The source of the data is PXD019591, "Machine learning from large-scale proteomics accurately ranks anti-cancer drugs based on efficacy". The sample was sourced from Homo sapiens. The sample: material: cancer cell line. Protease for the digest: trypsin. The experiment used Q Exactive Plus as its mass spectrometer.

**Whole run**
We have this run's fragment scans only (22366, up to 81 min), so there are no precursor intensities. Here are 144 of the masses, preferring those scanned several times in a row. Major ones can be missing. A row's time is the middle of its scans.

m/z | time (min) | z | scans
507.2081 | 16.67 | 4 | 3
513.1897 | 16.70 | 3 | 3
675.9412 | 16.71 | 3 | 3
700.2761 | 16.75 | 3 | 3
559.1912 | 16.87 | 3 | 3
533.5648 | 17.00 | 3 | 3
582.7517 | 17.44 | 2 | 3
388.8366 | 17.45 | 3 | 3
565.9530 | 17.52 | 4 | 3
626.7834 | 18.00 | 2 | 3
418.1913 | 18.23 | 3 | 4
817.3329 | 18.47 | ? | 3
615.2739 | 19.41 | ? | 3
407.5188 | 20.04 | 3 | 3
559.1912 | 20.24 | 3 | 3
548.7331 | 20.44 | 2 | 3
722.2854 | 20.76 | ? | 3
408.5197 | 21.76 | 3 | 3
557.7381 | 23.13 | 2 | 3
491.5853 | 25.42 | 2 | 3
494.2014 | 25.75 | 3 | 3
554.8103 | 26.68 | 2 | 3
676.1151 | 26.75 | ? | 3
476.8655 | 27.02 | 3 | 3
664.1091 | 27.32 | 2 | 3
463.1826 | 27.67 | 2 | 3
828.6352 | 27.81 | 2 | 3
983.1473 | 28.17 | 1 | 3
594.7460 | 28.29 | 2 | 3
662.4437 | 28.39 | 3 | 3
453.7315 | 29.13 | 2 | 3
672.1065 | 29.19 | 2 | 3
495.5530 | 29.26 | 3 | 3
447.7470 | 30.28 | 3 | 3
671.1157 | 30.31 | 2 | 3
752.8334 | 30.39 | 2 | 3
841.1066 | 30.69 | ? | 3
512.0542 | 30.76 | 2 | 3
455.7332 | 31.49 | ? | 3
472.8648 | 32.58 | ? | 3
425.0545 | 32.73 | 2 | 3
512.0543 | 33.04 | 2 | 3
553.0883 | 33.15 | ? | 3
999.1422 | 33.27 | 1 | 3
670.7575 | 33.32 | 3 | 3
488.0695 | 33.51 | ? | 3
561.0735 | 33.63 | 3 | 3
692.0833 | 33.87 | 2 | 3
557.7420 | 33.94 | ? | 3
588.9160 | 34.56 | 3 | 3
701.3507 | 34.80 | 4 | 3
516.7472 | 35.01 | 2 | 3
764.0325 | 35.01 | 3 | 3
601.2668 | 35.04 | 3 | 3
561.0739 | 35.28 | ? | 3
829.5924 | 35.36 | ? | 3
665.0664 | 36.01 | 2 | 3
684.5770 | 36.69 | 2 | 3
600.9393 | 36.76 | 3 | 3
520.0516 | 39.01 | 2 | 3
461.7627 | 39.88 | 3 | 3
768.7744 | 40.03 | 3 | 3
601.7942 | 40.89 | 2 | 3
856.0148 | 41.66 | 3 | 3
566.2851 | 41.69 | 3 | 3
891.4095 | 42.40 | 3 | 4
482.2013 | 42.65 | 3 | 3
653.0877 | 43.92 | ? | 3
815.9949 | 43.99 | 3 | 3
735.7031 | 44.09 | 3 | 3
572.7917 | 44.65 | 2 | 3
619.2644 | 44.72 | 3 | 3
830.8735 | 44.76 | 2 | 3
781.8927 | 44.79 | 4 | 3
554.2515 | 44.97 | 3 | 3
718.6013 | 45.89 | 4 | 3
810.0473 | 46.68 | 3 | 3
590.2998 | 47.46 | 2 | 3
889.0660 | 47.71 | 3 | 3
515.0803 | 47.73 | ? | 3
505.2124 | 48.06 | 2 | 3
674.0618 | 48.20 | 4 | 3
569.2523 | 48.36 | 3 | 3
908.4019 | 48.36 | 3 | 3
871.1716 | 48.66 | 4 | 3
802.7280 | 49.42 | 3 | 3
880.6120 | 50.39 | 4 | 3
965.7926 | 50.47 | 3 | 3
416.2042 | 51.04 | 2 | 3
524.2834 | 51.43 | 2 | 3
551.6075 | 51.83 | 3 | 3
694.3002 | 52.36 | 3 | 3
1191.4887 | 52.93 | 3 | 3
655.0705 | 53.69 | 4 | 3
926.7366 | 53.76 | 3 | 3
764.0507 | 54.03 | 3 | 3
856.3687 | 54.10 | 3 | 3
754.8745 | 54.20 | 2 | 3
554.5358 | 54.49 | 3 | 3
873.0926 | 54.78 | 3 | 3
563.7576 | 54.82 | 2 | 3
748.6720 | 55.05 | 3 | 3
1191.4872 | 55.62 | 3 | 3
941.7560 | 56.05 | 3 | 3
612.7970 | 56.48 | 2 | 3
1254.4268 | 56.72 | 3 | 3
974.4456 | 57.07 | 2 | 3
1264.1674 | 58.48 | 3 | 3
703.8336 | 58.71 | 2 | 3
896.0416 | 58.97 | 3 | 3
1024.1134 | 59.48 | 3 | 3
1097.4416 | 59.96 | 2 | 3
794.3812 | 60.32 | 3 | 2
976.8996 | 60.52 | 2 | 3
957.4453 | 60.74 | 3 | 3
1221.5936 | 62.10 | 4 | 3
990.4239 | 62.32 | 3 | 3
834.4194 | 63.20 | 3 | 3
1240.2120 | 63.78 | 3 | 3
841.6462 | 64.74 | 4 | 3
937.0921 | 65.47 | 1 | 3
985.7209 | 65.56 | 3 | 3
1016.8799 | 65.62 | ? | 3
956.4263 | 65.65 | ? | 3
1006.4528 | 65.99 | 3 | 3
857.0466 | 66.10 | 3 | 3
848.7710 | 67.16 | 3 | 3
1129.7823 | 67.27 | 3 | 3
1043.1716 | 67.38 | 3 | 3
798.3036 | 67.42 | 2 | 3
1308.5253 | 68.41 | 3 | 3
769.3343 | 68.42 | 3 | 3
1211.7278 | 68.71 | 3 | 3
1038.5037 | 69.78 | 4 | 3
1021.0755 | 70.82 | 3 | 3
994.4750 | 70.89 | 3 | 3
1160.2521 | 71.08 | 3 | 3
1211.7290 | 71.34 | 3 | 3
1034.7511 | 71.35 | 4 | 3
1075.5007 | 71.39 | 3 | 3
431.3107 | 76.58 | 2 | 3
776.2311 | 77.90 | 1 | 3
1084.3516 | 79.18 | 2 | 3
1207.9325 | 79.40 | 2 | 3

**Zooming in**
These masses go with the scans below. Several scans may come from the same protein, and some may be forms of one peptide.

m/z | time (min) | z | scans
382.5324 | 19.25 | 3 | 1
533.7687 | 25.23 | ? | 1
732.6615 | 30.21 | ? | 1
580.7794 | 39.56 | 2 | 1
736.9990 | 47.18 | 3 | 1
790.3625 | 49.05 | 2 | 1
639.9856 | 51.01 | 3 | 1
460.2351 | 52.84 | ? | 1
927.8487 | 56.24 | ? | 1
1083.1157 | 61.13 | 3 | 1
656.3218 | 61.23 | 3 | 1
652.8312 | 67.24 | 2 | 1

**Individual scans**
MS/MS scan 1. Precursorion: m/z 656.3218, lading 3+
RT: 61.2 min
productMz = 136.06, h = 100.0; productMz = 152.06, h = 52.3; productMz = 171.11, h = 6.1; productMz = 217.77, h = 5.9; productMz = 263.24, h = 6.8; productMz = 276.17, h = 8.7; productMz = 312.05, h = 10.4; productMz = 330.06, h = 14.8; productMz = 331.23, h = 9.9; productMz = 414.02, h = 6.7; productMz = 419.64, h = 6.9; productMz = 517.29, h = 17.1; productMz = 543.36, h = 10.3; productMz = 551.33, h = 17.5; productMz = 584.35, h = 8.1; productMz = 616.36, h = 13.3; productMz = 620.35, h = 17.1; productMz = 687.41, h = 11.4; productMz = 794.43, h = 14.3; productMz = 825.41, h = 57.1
Peaks accounted for: none
Proposed sequence: no confident match

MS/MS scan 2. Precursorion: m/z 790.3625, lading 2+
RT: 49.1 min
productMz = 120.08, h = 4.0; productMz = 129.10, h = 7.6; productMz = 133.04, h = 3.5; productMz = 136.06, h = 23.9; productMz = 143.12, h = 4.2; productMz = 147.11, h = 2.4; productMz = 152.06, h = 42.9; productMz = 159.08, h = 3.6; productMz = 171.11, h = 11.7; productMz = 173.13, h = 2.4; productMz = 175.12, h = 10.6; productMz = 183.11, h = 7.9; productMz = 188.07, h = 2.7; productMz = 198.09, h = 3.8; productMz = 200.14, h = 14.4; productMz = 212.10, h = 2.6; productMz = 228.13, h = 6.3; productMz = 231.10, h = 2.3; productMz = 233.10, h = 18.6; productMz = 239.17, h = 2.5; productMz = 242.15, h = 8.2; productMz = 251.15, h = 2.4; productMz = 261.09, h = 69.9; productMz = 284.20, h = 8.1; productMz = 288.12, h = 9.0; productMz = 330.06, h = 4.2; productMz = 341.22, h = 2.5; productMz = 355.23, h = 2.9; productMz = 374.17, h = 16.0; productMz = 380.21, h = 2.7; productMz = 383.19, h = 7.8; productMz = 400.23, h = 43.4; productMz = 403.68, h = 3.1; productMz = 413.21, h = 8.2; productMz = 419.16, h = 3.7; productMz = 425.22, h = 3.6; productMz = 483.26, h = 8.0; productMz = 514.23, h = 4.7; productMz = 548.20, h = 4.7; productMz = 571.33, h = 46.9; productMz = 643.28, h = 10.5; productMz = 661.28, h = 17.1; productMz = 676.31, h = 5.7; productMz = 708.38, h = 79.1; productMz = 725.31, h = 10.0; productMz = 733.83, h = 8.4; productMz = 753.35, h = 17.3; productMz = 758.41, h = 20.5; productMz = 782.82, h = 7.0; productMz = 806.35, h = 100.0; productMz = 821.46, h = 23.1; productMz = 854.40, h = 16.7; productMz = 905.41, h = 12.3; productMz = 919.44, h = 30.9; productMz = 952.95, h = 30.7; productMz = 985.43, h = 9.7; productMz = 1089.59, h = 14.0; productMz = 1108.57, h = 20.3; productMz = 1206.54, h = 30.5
Peaks accounted for:
mz,ion
175.12,y1+ +R
400.23,y3+ +PQ
806.35,y6+ +PQT[Phospho]
403.68,y6++
919.44,y7+ +L
1206.54,y10+ +SAE
261.09,b2+ +ME
374.17,b3+ +I
661.28,b6+ +SAE
483.26,y4-H3PO4+
708.38,y6-H3PO4+
821.46,y7-H3PO4+
1108.57,y10-H3PO4+
514.23,b5-H2O+
643.28,b6-H2O+
233.10,a2+
159.08,int SA
288.12,int SAE
Proposed sequence: MEISAELPQT[Phospho]PQR
Confidence: confident
Protein: E3 ubiquitin-protein ligase UBR1 (UBR1, Q8IWV7)

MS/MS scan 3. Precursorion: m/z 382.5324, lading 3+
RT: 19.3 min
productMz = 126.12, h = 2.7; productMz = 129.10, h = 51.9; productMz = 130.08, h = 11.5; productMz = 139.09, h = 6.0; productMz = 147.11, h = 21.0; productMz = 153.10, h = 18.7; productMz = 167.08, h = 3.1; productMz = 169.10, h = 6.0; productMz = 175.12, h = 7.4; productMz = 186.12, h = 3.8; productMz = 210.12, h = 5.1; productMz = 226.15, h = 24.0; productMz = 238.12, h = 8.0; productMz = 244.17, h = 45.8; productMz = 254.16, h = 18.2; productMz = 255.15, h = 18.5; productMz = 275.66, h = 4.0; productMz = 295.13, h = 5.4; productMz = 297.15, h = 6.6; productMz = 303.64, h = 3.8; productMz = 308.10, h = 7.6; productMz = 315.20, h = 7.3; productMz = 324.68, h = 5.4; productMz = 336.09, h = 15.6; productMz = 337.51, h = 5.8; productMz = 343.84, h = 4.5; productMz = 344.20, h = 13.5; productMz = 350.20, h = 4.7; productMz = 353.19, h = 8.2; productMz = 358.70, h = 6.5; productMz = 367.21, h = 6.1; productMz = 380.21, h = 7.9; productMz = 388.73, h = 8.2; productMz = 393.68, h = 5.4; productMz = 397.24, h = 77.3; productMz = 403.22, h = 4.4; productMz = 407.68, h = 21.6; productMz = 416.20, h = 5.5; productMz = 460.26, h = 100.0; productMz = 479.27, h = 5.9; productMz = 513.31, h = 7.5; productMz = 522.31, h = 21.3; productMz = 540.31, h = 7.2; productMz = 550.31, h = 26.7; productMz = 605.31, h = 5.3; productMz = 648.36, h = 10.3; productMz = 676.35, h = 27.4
Peaks accounted for:
mz,ion
147.11,y1+ +K
244.17,y2+ +P
315.20,y3+ +A
540.31,y5+ +PQ
397.24,y7++ +PR
186.12,b2+ +KG
303.64,b5++ +S[Phospho]PR
416.20,b7++ +PQ
129.10,y1-H2O+
130.08,y1-NH3+
226.15,y2-H2O+
388.73,y7-NH3++
460.26,y9-H3PO4++
169.10,b2-NH3+
255.15,b3-H3PO4+
336.09,b3-NH3+
295.13,b5-NH3++
367.21,b7-H3PO4++
407.68,b7-NH3++
254.16,int PR
297.15,int PQA
479.27,int PRPQ
550.31,int PRPQA
Proposed sequence: KGS[Phospho]PRPQAPK
Confidence: confident
Protein: Nucleolar and coiled-body phosphoprotein 1 (NOLC1, Q14978)

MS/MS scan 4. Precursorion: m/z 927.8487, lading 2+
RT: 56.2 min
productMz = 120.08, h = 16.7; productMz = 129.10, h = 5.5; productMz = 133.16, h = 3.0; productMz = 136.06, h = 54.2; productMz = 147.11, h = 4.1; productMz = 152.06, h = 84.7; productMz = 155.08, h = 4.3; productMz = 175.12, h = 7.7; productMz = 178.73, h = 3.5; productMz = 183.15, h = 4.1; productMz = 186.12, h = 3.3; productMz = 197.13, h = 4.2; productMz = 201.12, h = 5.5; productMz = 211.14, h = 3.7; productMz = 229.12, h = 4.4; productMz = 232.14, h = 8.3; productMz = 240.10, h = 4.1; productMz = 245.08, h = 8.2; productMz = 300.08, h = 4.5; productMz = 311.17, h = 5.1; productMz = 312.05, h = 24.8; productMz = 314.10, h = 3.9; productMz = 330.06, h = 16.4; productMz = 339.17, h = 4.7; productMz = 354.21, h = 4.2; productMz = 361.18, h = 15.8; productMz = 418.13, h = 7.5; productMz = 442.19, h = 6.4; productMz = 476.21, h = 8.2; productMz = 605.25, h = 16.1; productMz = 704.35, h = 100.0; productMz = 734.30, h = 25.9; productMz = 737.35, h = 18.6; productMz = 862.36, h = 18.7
Peaks accounted for:
mz,ion
175.12,y1+ +R
232.14,y2+ +G
361.18,y3+ +E
476.21,y4+ +D
605.25,y5+ +E
734.30,y6+ +E
862.36,y7+ +Q
197.13,a2+
Proposed sequence: [Gln->pyro-Glu]-QLLDS[Phospho]DEEQEEDEGR
Confidence: confident
Protein: Protein timeless homolog (TIMELESS, Q9UNS1)

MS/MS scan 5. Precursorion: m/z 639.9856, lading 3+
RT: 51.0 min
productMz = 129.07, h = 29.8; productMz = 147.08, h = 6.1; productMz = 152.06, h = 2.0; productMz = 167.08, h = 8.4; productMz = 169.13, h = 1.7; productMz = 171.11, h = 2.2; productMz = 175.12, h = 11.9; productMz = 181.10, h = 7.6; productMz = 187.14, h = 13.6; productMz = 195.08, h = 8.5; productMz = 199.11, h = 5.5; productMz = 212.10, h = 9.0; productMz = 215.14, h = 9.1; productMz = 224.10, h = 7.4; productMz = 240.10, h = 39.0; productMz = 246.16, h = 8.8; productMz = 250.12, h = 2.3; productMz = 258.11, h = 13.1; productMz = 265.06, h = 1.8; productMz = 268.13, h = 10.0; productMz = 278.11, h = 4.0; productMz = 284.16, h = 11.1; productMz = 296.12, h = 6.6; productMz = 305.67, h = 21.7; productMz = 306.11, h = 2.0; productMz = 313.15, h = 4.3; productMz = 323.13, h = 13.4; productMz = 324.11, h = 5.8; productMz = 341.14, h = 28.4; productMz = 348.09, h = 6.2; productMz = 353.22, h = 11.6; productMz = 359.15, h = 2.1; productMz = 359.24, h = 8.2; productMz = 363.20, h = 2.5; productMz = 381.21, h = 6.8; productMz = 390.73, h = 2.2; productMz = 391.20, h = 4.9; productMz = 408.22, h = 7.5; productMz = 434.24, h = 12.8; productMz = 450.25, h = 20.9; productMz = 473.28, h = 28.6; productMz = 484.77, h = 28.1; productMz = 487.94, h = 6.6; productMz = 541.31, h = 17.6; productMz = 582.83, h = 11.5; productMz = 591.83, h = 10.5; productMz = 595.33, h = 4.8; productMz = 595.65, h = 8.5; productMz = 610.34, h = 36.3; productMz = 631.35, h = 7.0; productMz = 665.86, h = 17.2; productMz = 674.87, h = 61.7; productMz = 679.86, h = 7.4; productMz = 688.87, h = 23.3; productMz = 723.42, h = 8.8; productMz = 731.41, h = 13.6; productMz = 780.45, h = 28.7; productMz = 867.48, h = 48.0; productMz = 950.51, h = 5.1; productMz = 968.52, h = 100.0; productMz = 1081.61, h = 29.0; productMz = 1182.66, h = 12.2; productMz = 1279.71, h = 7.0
Peaks accounted for:
mz,ion
175.12,y1+ +R
246.16,y2+ +A
359.24,y3+ +I
473.28,y4+ +N
610.34,y5+ +H
305.67,y5++
723.42,y6+ +L
780.45,y7+ +G
390.73,y7++
867.48,y8+ +S
434.24,y8++
968.52,y9+ +T
484.77,y9++
1081.61,y10+ +I
541.31,y10++
1182.66,y11+ +T
591.83,y11++
1279.71,y12+ +P
258.11,b2+ +EQ
359.15,b3+ +T
950.51,y9-H2O+
582.83,y11-H2O++
631.35,y12-H2O++
674.87,y13-H3PO4++
731.41,y14-H3PO4++
240.10,b2-H2O+
341.14,b3-H2O+
171.11,int GL
181.10,int PT-H2O
187.14,int TL-CO
199.11,int PT
215.14,int TL
265.06,int S[Phospho]P
Proposed sequence: EQTLS[Phospho]PTITSGLHNIAR
Confidence: confident
Protein: Protein transport protein Sec31A (SEC31A, O94979)

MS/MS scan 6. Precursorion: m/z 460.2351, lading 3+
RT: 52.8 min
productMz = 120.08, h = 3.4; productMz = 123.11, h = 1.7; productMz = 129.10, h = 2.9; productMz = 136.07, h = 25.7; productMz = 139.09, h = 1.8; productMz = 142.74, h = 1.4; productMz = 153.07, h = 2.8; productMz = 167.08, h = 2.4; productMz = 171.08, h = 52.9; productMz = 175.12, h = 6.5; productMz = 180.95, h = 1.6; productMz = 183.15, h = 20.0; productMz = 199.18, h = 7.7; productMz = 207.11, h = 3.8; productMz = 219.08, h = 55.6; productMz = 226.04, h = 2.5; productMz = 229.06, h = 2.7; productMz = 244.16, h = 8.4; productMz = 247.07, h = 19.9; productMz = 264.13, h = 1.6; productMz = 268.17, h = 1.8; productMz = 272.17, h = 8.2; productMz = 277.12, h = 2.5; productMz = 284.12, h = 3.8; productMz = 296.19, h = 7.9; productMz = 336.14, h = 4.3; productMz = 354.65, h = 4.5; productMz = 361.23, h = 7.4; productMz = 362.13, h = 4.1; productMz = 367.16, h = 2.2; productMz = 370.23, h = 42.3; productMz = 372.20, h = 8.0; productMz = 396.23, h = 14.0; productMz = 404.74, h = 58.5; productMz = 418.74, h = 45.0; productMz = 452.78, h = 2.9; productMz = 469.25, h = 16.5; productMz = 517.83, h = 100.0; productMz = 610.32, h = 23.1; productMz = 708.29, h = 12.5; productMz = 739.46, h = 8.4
Peaks accounted for:
mz,ion
175.12,y1+ +R
272.17,y2+ +P
739.46,y6+
370.23,y6++
247.07,b2+ +DM
361.23,y6-H2O++
404.74,y7-H3PO4++
517.83,y9-H3PO4++
229.06,b2-H2O+
219.08,a2+
Proposed sequence: DMLLS[Phospho]PTLRPR
Confidence: confident
Protein: Unconventional myosin-XVIIIb (MYO18B, Q8IUG5)

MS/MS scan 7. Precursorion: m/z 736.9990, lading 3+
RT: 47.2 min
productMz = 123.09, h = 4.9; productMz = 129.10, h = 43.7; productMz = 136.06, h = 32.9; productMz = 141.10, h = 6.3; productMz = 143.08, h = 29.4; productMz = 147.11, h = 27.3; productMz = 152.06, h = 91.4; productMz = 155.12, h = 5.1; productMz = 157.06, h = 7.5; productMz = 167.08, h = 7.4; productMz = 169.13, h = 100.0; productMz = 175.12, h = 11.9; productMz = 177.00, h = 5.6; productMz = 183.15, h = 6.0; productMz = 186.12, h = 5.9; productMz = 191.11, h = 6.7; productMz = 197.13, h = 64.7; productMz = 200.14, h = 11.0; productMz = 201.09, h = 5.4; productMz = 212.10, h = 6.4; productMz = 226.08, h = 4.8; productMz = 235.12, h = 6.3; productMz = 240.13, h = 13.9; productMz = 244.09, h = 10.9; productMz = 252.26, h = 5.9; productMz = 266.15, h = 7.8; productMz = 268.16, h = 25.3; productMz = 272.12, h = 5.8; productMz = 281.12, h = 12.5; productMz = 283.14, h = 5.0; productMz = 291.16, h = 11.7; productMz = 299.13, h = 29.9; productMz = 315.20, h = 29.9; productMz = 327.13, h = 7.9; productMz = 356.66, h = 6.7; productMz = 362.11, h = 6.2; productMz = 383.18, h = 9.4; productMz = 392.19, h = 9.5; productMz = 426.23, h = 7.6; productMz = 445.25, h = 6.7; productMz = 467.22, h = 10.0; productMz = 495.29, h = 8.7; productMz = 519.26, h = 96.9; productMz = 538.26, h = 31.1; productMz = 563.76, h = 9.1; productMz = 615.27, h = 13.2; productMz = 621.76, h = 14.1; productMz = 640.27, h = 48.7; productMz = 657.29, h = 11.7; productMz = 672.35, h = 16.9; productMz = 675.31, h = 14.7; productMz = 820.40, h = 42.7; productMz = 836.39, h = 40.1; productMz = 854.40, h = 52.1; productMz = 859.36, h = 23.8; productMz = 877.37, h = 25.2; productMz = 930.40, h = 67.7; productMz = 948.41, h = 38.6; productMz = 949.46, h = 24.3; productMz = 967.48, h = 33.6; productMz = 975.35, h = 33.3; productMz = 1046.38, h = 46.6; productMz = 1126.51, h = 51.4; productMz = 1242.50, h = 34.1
Peaks accounted for:
mz,ion
147.11,y1+ +K
291.16,y3+ +GS
519.26,y5+ +PM
975.35,y9+
1046.38,y10+ +A
1242.50,y12+ +PV
621.76,y12++
143.08,b2+ +AA
615.27,b7+
854.40,b10+ +PAA
967.48,b11+ +L
129.10,y1-H2O+
675.31,y7-H3PO4+
877.37,y9-H3PO4+
948.41,y10-H3PO4+
212.10,b3-H2O+
299.13,b4-H2O+
836.39,b10-H2O+
949.46,b11-H2O+
240.13,int PAA
268.16,int PVA
272.12,int SSP
283.14,int NPA
467.22,int PSNPA
538.26,int PSNPAA
Proposed sequence: AASSPSNPAALPVASDSS[Phospho]PMGSK
Confidence: leaning
Not ruled out: AASSPSNPAALPVASDS[Phospho]SPMGSK (doubtful)
Protein: Retinoic acid-induced protein 1 (RAI1, Q7Z5J4)

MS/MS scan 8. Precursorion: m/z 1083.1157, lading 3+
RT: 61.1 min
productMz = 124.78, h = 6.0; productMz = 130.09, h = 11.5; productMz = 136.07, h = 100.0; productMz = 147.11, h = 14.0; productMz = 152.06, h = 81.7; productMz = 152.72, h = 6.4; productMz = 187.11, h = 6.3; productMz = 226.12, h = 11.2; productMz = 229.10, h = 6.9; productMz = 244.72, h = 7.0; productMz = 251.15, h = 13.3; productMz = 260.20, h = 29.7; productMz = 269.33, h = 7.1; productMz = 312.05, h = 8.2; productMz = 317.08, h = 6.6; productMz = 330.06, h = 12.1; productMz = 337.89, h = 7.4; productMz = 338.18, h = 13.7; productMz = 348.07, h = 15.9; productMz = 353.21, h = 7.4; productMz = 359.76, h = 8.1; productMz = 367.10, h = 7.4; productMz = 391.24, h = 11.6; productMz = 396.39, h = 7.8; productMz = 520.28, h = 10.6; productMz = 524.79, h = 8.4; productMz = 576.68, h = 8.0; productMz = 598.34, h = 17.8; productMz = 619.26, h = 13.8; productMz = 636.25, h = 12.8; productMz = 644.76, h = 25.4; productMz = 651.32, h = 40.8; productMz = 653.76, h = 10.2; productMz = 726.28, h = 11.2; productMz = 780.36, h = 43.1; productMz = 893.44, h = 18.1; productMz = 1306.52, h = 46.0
Peaks accounted for:
mz,ion
147.11,y1+ +K
260.20,y2+ +L
391.24,y3+ +M
520.28,y4+ +E
651.32,y5+ +M
780.36,y6+ +E
893.44,y7+ +L
251.15,b2+ +HL
338.18,b3+ +S
619.26,b11++
130.09,y1-NH3+
1306.52,b12-H2O+
653.76,b12-H2O++
Proposed sequence: HLSPNDNENDTSYVIES[Phospho]DEDLEMEMLK
Confidence: doubtful
Not ruled out: HLSPNDNENDTS[Phospho]YVIESDEDLEMEMLK (doubtful); HLSPNDNENDT[Phospho]SYVIESDEDLEMEMLK (doubtful); HLS[Phospho]PNDNENDTSYVIESDEDLEMEMLK (doubtful)
Protein: Bifunctional 3'-5' exonuclease/ATP-dependent helicase WRN (WRN, Q14191)

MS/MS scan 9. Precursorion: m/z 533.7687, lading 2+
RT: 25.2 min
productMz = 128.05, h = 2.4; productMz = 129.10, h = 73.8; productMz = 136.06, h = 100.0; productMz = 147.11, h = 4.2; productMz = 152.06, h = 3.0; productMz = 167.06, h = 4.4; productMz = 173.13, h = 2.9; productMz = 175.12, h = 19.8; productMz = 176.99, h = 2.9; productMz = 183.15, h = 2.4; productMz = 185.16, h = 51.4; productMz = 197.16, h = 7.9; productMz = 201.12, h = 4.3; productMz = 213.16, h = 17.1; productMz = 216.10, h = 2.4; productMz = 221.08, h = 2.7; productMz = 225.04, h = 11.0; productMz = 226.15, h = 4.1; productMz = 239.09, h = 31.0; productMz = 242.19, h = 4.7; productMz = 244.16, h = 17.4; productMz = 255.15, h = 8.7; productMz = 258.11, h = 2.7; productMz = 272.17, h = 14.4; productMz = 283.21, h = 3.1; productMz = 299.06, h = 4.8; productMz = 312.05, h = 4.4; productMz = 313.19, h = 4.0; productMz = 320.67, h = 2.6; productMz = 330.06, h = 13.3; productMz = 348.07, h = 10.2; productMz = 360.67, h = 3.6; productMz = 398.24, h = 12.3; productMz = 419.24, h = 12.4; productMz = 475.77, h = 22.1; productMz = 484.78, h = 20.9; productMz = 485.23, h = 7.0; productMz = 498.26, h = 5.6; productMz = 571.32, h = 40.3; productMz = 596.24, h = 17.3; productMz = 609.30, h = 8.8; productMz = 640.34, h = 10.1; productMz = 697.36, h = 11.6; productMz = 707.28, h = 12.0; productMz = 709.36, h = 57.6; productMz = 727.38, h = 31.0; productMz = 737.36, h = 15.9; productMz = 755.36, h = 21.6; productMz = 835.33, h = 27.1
Peaks accounted for:
mz,ion
175.12,y1+ +R
272.17,y2+ +P
571.32,y5+ +PTT
242.19,b2+ +KL
255.15,y2-NH3+
640.34,y6-H3PO4+
320.67,y6-H3PO4++
727.38,y7-H3PO4+
398.24,b4-H3PO4+
484.78,parent-H3PO4++
Proposed sequence: KLSS[Phospho]PTTPR
Confidence: fairly confident
Protein: Unconventional myosin-XVIIIb (MYO18B, Q8IUG5)

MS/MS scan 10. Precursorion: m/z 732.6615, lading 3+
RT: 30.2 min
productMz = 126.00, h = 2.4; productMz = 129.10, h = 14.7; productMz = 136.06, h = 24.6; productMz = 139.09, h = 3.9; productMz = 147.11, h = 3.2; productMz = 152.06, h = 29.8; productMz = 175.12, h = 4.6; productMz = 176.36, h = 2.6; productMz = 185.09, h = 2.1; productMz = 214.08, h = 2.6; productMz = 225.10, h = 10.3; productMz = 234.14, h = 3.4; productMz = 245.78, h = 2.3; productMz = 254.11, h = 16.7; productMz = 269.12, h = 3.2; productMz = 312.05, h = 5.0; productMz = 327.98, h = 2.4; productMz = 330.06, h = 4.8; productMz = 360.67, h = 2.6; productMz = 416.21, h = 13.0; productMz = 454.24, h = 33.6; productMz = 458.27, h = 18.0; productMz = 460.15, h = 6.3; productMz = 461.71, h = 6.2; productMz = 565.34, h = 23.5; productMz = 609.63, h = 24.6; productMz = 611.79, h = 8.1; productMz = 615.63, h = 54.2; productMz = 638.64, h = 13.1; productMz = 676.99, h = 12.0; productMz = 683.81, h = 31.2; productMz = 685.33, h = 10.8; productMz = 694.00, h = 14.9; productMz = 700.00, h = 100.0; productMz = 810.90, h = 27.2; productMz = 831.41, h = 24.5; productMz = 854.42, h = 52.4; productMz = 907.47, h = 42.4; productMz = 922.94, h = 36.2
Peaks accounted for:
mz,ion
147.11,y1+ +K
234.14,y2+ +S
831.41,y9+
416.21,y9++
810.90,y16++
854.42,y17++ +S
922.94,y18++ +H
615.63,y18+++
676.99,y20+++ +PS
129.10,y1-H2O+
254.11,b3-H3PO4+
461.71,b9-H3PO4++
700.00,parent-H3PO4+++
185.09,int PS
225.10,int SH
Proposed sequence: S[Phospho]PSHSSSNRPFTPPTSTGGSK
Confidence: leaning
Not ruled out: SPS[Phospho]HSSSNRPFTPPTSTGGSK (doubtful)
Protein: Mediator of RNA polymerase II transcription subunit 1 (MED1, Q15648)

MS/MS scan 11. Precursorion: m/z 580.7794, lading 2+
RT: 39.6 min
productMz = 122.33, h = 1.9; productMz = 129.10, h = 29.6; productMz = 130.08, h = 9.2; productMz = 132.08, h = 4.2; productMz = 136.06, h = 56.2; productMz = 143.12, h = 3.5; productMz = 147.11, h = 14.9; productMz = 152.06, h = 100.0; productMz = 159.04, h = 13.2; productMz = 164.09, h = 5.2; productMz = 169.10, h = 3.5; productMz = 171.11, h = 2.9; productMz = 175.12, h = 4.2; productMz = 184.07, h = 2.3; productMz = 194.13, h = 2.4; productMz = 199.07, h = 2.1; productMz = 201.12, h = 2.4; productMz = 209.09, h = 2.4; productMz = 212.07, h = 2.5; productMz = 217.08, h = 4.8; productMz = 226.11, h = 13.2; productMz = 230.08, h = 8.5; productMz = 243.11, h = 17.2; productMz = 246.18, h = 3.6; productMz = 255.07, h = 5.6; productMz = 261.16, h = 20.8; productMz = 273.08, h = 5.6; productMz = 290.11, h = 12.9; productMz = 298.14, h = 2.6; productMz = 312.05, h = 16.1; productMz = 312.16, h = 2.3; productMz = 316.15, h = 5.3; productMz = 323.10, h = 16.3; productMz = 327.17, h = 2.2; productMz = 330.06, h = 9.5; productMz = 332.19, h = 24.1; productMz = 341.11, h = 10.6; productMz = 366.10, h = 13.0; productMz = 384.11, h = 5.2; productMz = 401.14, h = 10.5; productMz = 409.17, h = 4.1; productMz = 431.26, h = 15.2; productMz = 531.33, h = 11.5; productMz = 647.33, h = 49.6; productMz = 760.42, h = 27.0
Peaks accounted for:
mz,ion
147.11,y1+ +K
261.16,y2+ +N
332.19,y3+ +A
431.26,y4+ +V
647.33,y6+ +SE
760.42,y7+ +L
159.04,b1+ +[Carbamyl]-D
273.08,b2+ +N
401.14,b3+ +Q
129.10,y1-H2O+
130.08,y1-NH3+
255.07,b2-H2O+
384.11,b3-NH3+
298.14,int SEV-H2O
316.15,int SEV
Proposed sequence: [Carbamyl]-DNQLSEVANK
Confidence: fairly confident
Protein: Nucleolar and coiled-body phosphoprotein 1 (NOLC1, Q14978)

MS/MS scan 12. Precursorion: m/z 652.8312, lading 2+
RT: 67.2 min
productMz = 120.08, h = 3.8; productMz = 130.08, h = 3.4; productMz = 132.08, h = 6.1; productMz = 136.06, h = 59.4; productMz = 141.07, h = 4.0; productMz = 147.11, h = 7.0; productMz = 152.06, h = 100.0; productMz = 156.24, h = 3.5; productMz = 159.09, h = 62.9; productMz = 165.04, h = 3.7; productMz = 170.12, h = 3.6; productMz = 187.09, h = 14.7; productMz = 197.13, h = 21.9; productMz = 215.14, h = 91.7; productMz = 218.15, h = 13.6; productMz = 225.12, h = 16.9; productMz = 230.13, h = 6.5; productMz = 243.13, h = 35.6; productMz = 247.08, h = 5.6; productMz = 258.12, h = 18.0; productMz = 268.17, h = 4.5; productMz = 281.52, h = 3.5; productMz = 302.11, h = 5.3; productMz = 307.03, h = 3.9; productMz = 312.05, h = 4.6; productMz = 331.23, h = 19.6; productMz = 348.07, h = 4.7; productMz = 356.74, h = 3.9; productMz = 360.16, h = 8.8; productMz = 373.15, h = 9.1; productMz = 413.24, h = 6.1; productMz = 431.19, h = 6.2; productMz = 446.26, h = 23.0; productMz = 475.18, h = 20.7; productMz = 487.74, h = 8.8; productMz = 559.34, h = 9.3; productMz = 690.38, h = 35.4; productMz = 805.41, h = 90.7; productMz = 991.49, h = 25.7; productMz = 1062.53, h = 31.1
Peaks accounted for:
mz,ion
147.11,y1+ +K
218.15,y2+ +A
331.23,y3+ +L
446.26,y4+ +D
559.34,y5+ +L
690.38,y6+ +M
805.41,y7+ +D
991.49,y8+ +W
1062.53,y9+ +A
243.13,b2+ +EL
130.08,y1-NH3+
487.74,y8-NH3++
225.12,b2-H2O+
215.14,a2+
230.13,int AW-CO
247.08,int DM
258.12,int AW
302.11,int WD
360.16,int DML
373.15,int AWD
413.24,int LDLA
475.18,int DMLD
159.09,W immonium
Proposed sequence: ELAWDMLDLAK
Confidence: confident
Protein: Nuclear autoantigenic sperm protein (NASP, P49321)

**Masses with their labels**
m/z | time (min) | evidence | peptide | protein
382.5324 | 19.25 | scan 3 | KGS[Phospho]PRPQAPK | NOLC1
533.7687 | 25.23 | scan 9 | KLSS[Phospho]PTTPR | MYO18B
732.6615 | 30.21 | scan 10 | S[Phospho]PSHSSSNRPFTPPTSTGGSK (site uncertain) | MED1
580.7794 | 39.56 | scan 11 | [Carbamyl]-DNQLSEVANK | NOLC1
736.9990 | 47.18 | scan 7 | AASSPSNPAALPVASDSS[Phospho]PMGSK (site uncertain) | RAI1
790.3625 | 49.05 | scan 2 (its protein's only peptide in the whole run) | MEISAELPQT[Phospho]PQR | UBR1 (rests on one peptide)
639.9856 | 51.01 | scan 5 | EQTLS[Phospho]PTITSGLHNIAR | SEC31A
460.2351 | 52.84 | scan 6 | DMLLS[Phospho]PTLRPR | MYO18B
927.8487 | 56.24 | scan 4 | [Gln->pyro-Glu]-QLLDS[Phospho]DEEQEEDEGR | TIMELESS
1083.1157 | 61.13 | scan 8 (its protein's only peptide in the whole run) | HLSPNDNENDTSYVIES[Phospho]DEDLEMEMLK (site uncertain) | WRN (rests on one peptide)
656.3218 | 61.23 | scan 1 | unassigned | -
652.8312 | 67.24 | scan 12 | ELAWDMLDLAK | NASP

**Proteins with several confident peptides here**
- Scans 3 and 11: 2 peptides of Nucleolar and coiled-body phosphoprotein 1 (NOLC1, Q14978). These scans cover residues 24-33 and 536-545 of its 699 residues.
- Scans 6 and 9: 2 peptides of Unconventional myosin-XVIIIb (MYO18B, Q8IUG5). These scans cover residues 2364-2383 of its 2567 residues.